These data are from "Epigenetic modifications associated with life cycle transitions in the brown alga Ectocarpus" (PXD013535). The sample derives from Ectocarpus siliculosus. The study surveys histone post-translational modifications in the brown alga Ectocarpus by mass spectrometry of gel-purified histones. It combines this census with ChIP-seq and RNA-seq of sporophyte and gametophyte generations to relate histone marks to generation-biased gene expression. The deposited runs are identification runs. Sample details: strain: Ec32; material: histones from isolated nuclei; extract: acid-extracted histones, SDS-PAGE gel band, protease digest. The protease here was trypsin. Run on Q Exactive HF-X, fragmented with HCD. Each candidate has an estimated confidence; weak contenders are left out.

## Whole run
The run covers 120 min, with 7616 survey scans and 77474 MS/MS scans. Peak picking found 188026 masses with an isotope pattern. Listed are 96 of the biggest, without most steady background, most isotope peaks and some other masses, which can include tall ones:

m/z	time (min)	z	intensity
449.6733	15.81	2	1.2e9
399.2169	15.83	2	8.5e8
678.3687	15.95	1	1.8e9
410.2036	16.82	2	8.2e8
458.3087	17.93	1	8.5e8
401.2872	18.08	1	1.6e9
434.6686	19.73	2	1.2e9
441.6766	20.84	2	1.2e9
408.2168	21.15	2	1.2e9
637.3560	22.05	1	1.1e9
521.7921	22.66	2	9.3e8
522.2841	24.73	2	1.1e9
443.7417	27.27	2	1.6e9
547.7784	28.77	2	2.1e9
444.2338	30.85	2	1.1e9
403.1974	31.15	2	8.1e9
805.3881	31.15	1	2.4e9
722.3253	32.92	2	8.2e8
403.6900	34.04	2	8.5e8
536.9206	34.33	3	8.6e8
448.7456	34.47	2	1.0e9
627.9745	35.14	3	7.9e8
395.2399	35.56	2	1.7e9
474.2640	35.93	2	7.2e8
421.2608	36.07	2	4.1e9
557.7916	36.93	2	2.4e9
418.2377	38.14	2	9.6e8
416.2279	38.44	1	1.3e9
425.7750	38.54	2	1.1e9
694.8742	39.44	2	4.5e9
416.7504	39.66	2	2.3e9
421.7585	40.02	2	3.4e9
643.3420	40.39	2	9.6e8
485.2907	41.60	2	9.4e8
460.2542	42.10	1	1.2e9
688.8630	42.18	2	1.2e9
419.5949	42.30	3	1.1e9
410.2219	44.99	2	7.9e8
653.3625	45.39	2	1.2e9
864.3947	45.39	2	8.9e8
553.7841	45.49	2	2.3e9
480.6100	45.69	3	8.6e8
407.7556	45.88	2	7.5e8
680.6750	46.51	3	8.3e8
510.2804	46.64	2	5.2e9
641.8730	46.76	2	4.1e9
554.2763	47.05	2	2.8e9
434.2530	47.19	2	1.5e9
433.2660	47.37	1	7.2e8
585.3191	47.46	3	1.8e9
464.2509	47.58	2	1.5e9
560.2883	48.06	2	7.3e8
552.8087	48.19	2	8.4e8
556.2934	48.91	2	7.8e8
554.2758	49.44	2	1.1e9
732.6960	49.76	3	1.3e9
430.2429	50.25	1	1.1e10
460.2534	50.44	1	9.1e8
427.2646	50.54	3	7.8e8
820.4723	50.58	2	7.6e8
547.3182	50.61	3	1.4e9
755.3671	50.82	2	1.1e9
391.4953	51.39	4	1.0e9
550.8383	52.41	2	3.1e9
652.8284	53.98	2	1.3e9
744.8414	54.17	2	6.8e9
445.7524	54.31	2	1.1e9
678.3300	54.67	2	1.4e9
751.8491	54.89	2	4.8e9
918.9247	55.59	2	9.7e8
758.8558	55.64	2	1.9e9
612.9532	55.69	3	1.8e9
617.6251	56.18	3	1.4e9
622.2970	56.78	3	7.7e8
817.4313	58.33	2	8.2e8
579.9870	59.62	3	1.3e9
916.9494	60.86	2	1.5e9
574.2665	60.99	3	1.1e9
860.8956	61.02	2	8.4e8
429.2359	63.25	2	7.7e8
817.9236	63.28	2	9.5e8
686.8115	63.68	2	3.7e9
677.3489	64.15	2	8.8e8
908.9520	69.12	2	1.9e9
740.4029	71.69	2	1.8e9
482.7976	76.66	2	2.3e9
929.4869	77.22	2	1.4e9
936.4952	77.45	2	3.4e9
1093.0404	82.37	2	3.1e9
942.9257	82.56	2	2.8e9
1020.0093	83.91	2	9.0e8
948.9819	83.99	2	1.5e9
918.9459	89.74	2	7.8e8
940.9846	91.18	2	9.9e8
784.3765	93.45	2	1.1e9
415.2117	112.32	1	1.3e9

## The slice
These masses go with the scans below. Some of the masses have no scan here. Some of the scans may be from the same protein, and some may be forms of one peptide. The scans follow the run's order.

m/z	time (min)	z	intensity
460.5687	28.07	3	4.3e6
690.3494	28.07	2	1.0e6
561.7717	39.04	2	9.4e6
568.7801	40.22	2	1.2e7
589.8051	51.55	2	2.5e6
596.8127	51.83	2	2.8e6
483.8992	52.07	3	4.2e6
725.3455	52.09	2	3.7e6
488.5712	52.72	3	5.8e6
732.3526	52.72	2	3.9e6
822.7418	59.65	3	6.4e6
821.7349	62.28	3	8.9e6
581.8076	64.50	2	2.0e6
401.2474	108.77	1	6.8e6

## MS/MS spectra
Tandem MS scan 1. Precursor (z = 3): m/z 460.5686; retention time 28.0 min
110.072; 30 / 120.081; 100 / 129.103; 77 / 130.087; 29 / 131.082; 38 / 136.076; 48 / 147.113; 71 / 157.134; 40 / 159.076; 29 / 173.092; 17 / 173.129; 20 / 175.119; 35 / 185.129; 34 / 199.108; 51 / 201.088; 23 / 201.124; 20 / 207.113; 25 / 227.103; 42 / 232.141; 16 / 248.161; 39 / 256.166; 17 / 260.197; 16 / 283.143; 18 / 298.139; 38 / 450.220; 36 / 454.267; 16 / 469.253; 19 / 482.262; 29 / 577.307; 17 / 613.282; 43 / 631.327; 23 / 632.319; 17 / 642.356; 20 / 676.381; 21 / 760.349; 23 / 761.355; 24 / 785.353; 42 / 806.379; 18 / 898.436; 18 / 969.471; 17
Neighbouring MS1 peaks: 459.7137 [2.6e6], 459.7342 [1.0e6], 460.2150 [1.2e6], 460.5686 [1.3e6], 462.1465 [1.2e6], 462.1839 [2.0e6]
Candidate sequences: {"PEALALSNDHNAK": "confident"}
Labelled peaks:
m/z 110.072: H immonium
m/z 129.103: y(1)-18
m/z 130.087: y(1)-17
m/z 147.113: y(1)
m/z 199.108: a(2)
m/z 201.124: y(2)-17
m/z 227.103: b(2)
m/z 256.166: ALA internal
m/z 298.139: b(3)
m/z 454.267: a(5)
m/z 469.253: y(4)
m/z 482.262: b(5)
m/z 577.307: y(11)^2+
m/z 785.353: y(7)
m/z 898.436: y(8)
m/z 969.471: y(9)

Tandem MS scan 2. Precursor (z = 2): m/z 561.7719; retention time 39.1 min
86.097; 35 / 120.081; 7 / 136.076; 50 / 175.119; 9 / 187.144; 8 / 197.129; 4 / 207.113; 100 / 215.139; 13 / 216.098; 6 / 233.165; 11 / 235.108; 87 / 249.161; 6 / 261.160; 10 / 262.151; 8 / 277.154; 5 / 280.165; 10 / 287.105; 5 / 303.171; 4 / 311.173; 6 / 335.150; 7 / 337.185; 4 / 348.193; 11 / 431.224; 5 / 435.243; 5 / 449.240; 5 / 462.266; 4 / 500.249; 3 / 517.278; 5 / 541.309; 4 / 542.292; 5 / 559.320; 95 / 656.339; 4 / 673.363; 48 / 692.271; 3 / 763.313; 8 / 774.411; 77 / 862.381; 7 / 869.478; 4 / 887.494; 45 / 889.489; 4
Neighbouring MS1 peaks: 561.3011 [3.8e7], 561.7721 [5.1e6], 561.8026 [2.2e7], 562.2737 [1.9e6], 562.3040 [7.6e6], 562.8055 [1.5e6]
Candidate sequences: {"LFVANAGDC[+57.0215]R": "confident"}
Labelled peaks:
m/z 86.097: L/I immonium
m/z 120.081: F immonium
m/z 175.119: y(1)
m/z 233.165: a(2)
m/z 261.160: b(2)
m/z 335.150: y(2)
m/z 656.339: b(7)-17
m/z 673.363: b(7)
m/z 692.271: y(6)
m/z 763.313: y(7)
m/z 862.381: y(8)
Another precursor seems to contribute: AYLTNPTVSR (2+, m/z 561.30): b(2) 235.108, y(2) 262.151, b(3) 348.193, b(4) 449.240, y(4) 462.266, y(5) 559.320, y(7) 774.411, y(8) 887.494

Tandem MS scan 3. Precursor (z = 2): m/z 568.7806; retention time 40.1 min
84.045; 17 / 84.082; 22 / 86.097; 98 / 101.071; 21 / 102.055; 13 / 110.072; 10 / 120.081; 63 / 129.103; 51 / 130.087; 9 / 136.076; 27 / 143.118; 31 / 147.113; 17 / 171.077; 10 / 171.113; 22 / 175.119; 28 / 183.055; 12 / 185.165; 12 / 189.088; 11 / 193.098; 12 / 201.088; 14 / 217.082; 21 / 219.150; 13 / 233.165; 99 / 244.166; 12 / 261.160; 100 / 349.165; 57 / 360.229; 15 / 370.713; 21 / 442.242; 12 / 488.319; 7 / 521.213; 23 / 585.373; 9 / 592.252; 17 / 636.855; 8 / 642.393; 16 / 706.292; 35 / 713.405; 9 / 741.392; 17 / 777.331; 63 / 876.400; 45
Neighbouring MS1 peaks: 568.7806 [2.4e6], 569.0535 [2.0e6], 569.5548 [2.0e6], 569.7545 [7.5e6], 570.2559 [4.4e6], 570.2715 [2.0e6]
Against scan 2, the neutral mass is about 14.02 Da heavier. Shared peaks include scan 2's b(2) and y(1). Shifted by that mass: scan 2's y(2) to 349.165, y(6) to 706.292, y(7) to 777.331, y(8) to 876.400.
Candidate sequences: {"LFVANAGDC[+71.0371]R": "probable"}
Labelled peaks:
m/z 86.097: L/I immonium
m/z 120.081: F immonium
m/z 143.118: VA-28 internal
m/z 171.113: VA internal
m/z 175.119: y(1)
m/z 233.165: a(2)
m/z 261.160: b(2)
m/z 349.165: y(2)
m/z 360.229: b(3)
m/z 521.213: y(4)
m/z 592.252: y(5)
m/z 706.292: y(6)
m/z 777.331: y(7)
m/z 876.400: y(8)

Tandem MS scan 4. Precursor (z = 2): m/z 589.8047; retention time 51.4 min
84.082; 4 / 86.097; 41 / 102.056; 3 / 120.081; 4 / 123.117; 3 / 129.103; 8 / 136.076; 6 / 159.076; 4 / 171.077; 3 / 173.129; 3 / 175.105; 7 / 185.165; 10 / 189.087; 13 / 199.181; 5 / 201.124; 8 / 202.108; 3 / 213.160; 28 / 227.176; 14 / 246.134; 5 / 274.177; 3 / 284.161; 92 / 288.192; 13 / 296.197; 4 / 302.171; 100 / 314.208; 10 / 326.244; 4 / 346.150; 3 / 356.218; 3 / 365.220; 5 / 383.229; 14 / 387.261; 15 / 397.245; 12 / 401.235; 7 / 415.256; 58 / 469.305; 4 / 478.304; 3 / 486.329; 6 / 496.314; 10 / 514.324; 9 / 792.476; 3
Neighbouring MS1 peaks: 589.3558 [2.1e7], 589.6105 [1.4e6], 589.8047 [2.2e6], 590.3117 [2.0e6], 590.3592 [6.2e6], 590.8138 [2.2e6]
Candidate sequences: {"TGAC[+57.0215]AIM[+15.9949]ALVR": "possible"}
Labelled peaks:
m/z 86.097: L/I immonium
m/z 159.076: b(2)

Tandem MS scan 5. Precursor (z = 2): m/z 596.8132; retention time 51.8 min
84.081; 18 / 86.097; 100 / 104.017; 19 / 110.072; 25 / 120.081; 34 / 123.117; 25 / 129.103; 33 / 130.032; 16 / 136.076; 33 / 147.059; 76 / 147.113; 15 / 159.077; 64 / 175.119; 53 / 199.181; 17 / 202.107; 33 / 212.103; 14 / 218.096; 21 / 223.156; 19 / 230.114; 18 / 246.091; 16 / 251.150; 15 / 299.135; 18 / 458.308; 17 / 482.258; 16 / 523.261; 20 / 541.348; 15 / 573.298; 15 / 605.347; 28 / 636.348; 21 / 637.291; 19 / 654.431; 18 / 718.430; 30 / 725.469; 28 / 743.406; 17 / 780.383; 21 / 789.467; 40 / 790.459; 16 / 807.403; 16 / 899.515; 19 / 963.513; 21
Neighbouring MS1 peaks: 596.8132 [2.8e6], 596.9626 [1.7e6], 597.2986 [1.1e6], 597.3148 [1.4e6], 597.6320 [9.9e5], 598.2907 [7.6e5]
Candidate sequences: {"TGAC[+71.0371]AIM[+15.9949]ALVR": "probable"}
Labelled peaks:
m/z 86.097: L/I immonium
m/z 159.077: b(2)
m/z 175.119: y(1)
m/z 212.103: b(3)-18
m/z 230.114: b(3)
m/z 458.308: y(4)
m/z 482.258: y(8)^2+
m/z 541.348: y(5)-64
m/z 605.347: y(5)
m/z 654.431: y(6)-64
m/z 718.430: y(6)
m/z 725.469: y(7)-64
m/z 789.467: y(7)
m/z 899.515: y(8)-64
m/z 963.513: y(8)

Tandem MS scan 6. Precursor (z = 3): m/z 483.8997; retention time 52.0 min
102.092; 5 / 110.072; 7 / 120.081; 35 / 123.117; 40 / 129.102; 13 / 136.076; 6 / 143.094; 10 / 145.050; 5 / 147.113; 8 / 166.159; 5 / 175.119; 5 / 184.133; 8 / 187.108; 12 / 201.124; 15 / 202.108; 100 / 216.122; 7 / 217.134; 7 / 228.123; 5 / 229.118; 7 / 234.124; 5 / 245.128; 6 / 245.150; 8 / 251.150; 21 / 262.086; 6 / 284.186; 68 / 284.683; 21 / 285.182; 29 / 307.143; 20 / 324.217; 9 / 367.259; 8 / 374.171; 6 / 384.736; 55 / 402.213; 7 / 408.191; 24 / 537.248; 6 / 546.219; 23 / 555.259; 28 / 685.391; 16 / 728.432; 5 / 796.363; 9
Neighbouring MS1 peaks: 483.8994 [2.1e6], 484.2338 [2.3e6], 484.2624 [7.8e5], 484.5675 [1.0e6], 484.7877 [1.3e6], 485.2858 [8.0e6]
Candidate sequences: {"LHPFEGDVFTC[+57.0215]K": "confident"}
Labelled peaks:
m/z 110.072: H immonium
m/z 120.081: F immonium
m/z 129.102: y(1)-18
m/z 147.113: y(1)
m/z 251.150: b(2)
m/z 307.143: y(2)
m/z 374.171: PFE internal
m/z 408.191: y(3)
m/z 537.248: y(4)-18
m/z 546.219: PFEGD internal
m/z 555.259: y(4)
m/z 796.363: b(7)

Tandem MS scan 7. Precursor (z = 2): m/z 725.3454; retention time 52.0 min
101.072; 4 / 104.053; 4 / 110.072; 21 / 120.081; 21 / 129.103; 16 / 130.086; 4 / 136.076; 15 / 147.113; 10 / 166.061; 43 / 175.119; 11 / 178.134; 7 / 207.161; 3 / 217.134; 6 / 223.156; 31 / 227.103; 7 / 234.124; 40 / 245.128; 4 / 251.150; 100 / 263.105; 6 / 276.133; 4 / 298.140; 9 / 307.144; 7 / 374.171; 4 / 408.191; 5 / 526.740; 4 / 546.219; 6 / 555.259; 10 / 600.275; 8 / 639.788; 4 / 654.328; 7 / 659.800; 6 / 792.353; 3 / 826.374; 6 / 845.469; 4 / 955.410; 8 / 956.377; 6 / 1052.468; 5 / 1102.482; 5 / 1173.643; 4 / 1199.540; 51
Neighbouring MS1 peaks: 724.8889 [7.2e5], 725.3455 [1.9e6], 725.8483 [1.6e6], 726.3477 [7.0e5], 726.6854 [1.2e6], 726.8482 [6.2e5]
Same neutral mass as scan 6, at another charge and at about the same time. Shared peaks include that scan's b(2), y(1), y(2), y(3) and y(4).
Candidate sequences: {"LHPFEGDVFTC[+57.0215]K": "confident"}
Labelled peaks:
m/z 110.072: H immonium
m/z 120.081: F immonium
m/z 129.103: y(1)-18
m/z 130.086: y(1)-17
m/z 147.113: y(1)
m/z 217.134: PF-28 internal
m/z 223.156: a(2)
m/z 245.128: PF internal
m/z 251.150: b(2)
m/z 307.144: y(2)
m/z 374.171: PFE internal
m/z 408.191: y(3)
m/z 546.219: PFEGD internal
m/z 555.259: y(4)
m/z 600.275: y(10)^2+
m/z 654.328: y(5)
m/z 659.800: y(11)-18^2+
m/z 826.374: y(7)
m/z 955.410: y(8)
m/z 1102.482: y(9)
m/z 1199.540: y(10)

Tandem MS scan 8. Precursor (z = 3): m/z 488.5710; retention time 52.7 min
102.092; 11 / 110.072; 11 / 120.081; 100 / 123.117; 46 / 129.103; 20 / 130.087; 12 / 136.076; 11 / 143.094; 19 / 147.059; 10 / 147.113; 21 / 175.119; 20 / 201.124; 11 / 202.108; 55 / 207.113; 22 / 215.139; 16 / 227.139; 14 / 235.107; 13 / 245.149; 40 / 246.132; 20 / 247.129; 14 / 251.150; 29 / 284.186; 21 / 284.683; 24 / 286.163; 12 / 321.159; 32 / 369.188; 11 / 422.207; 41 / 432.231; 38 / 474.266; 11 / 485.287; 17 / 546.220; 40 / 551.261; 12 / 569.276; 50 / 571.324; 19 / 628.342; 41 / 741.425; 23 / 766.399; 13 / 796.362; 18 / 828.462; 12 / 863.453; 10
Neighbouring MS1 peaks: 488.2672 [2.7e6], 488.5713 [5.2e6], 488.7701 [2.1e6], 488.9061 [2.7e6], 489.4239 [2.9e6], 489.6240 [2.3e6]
Relative to scan 6, this peptide measures about 14.01 Da heavier. Shared peaks include scan 6's b(2), b(7) and y(1). Shifted by that mass: that scan's y(2) to 321.159, y(3) to 422.207, y(4) to 569.276.
Candidate sequences: {"LHPFEGDVFTC[+71.0371]K": "probable"}
Labelled peaks:
m/z 110.072: H immonium
m/z 120.081: F immonium
m/z 129.103: y(1)-18
m/z 130.087: y(1)-17
m/z 147.113: y(1)
m/z 251.150: b(2)
m/z 321.159: y(2)
m/z 422.207: y(3)
m/z 546.220: PFEGD internal
m/z 551.261: y(4)-18
m/z 569.276: y(4)
m/z 796.362: b(7)

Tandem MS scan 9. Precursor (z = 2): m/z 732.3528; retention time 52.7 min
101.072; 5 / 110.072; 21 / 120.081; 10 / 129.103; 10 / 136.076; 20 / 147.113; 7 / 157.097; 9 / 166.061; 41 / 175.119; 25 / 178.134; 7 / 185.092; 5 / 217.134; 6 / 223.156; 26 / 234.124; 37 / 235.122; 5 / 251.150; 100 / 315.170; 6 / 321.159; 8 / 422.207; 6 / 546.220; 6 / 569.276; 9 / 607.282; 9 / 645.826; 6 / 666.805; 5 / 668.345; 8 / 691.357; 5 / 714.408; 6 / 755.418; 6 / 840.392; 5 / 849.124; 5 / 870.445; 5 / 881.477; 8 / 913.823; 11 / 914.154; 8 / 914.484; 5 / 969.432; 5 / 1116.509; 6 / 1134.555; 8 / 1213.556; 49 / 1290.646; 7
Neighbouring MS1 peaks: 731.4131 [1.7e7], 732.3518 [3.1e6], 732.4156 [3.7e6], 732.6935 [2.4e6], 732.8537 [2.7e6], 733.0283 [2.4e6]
The same neutral mass as scan 8, at another charge and at about the same time. The peaks in common include that scan's b(2), y(1), y(2), y(3) and y(4).
Candidate sequences: {"LHPFEGDVFTC[+71.0371]K": "probable"}
Labelled peaks:
m/z 110.072: H immonium
m/z 120.081: F immonium
m/z 129.103: y(1)-18
m/z 147.113: y(1)
m/z 223.156: a(2)
m/z 251.150: b(2)
m/z 321.159: y(2)
m/z 422.207: y(3)
m/z 546.220: PFEGD internal
m/z 569.276: y(4)
m/z 607.282: y(10)^2+
m/z 666.805: y(11)-18^2+
m/z 668.345: y(5)
m/z 840.392: y(7)
m/z 969.432: y(8)
m/z 1116.509: y(9)
m/z 1213.556: y(10)

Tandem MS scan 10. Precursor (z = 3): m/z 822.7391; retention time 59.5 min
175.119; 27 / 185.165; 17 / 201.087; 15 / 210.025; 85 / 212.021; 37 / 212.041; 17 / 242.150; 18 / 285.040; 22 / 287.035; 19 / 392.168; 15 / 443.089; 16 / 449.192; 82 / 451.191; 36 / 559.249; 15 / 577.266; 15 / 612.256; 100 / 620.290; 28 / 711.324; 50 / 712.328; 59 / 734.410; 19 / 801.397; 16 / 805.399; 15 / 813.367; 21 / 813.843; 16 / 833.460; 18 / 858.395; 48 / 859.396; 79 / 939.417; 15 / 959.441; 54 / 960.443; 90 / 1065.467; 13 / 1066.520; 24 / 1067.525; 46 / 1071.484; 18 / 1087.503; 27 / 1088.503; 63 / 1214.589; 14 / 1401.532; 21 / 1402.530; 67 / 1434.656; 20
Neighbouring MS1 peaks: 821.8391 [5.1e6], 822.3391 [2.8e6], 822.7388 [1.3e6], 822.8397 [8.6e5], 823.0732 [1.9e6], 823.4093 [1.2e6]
Candidate sequences: no reliable match

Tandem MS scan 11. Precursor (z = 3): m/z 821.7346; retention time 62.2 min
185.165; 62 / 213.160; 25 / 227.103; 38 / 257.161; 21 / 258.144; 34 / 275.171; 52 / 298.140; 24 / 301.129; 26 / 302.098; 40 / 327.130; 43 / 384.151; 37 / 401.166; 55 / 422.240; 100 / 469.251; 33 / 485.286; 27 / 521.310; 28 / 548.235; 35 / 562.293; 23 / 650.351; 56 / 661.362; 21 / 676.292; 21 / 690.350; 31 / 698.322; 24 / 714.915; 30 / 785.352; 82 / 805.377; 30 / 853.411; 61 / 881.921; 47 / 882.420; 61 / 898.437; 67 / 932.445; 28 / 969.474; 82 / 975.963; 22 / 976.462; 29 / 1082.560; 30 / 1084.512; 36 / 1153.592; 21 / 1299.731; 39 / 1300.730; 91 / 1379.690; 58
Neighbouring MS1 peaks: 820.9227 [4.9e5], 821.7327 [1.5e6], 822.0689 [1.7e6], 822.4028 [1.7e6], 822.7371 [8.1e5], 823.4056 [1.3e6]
Relative to scan 1, this peptide measures about 1083.50 Da heavier. Shared peaks include that scan's y(4), y(7) and y(8).
Candidate sequences: {"LVGGWSTGPGGDPEALALSNDHNAK": "confident"}
Labelled peaks:
m/z 185.165: a(2)
m/z 213.160: b(2)
m/z 227.103: PE internal
m/z 298.140: PEA internal
m/z 301.129: GGW internal
m/z 327.130: PGGD internal
m/z 469.251: y(4)
m/z 690.350: y(13)^2+
m/z 698.322: y(6)
m/z 785.352: y(7)
m/z 853.411: y(17)^2+
m/z 881.921: y(18)^2+
m/z 882.420: y(18)^2+ isotope
m/z 898.437: y(8)
m/z 932.445: y(19)^2+
m/z 969.474: b(11)
m/z 975.963: y(20)^2+
m/z 976.462: y(20)^2+ isotope
m/z 1082.560: y(10)
m/z 1084.512: b(12)
m/z 1153.592: y(11)
m/z 1379.690: y(13)

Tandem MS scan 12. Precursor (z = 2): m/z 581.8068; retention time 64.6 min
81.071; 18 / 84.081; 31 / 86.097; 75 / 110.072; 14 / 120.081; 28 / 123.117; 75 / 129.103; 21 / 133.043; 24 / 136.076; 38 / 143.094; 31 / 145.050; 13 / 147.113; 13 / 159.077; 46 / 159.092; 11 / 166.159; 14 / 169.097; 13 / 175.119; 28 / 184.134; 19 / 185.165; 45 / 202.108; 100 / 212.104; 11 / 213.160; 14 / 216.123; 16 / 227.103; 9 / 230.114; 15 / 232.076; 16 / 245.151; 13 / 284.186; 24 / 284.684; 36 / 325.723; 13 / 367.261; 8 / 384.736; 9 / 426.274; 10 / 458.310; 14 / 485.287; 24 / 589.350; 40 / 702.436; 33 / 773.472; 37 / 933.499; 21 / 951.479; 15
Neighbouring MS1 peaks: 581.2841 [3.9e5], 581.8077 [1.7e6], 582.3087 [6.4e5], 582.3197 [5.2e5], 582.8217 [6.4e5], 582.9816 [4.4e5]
Relative to scan 5, the neutral mass is about 30.01 Da lighter. The peaks in common include scan 5's b(2), b(3), y(1) and y(4). Shifted by that mass: scan 5's y(8) to 933.499.
Candidate sequences: {"TGAC[+57.0215]AIMALVR": "confident"}
Labelled peaks:
m/z 86.097: L/I immonium
m/z 133.043: C(cam) immonium
m/z 159.077: b(2)
m/z 175.119: y(1)
m/z 212.104: b(3)-18
m/z 230.114: b(3)
m/z 458.310: y(4)
m/z 589.350: y(5)
m/z 702.436: y(6)
m/z 773.472: y(7)
m/z 933.499: y(8)

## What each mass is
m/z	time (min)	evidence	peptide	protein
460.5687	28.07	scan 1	PEALALSNDHNAK	PPM-type phosphatase domain-containing protein (D7FJS4)
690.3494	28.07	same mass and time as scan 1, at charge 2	PEALALSNDHNAK	PPM-type phosphatase domain-containing protein (D7FJS4)
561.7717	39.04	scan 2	LFVANAGDC[+57.0215]R	PPM-type phosphatase domain-containing protein (D7FJS4)
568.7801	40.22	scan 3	LFVANAGDC[+71.0371]R	PPM-type phosphatase domain-containing protein (D7FJS4)
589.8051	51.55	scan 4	TGAC[+57.0215]AIM[+15.9949]ALVR (uncertain)	PPM-type phosphatase domain-containing protein (D7FJS4), if the peptide is right
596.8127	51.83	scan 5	TGAC[+71.0371]AIM[+15.9949]ALVR	PPM-type phosphatase domain-containing protein (D7FJS4)
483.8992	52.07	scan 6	LHPFEGDVFTC[+57.0215]K	PPM-type phosphatase domain-containing protein (D7FJS4)
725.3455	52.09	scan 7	LHPFEGDVFTC[+57.0215]K	PPM-type phosphatase domain-containing protein (D7FJS4)
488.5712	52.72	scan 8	LHPFEGDVFTC[+71.0371]K	PPM-type phosphatase domain-containing protein (D7FJS4)
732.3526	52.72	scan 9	LHPFEGDVFTC[+71.0371]K	PPM-type phosphatase domain-containing protein (D7FJS4)
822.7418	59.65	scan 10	unassigned	-
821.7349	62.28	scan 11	LVGGWSTGPGGDPEALALSNDHNAK	PPM-type phosphatase domain-containing protein (D7FJS4)
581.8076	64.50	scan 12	TGAC[+57.0215]AIMALVR	PPM-type phosphatase domain-containing protein (D7FJS4)
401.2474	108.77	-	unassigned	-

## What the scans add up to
- Scans 1, 2, 3, 5, 6, 7, 8, 9, 11 and 12: 5 peptides of PPM-type phosphatase domain-containing protein (Esi_0136_0048, D7FJS4). These scans cover residues 207-217, 221-230, 241-265 and 276-287 of its 470 residues. Scan 4 may belong here too.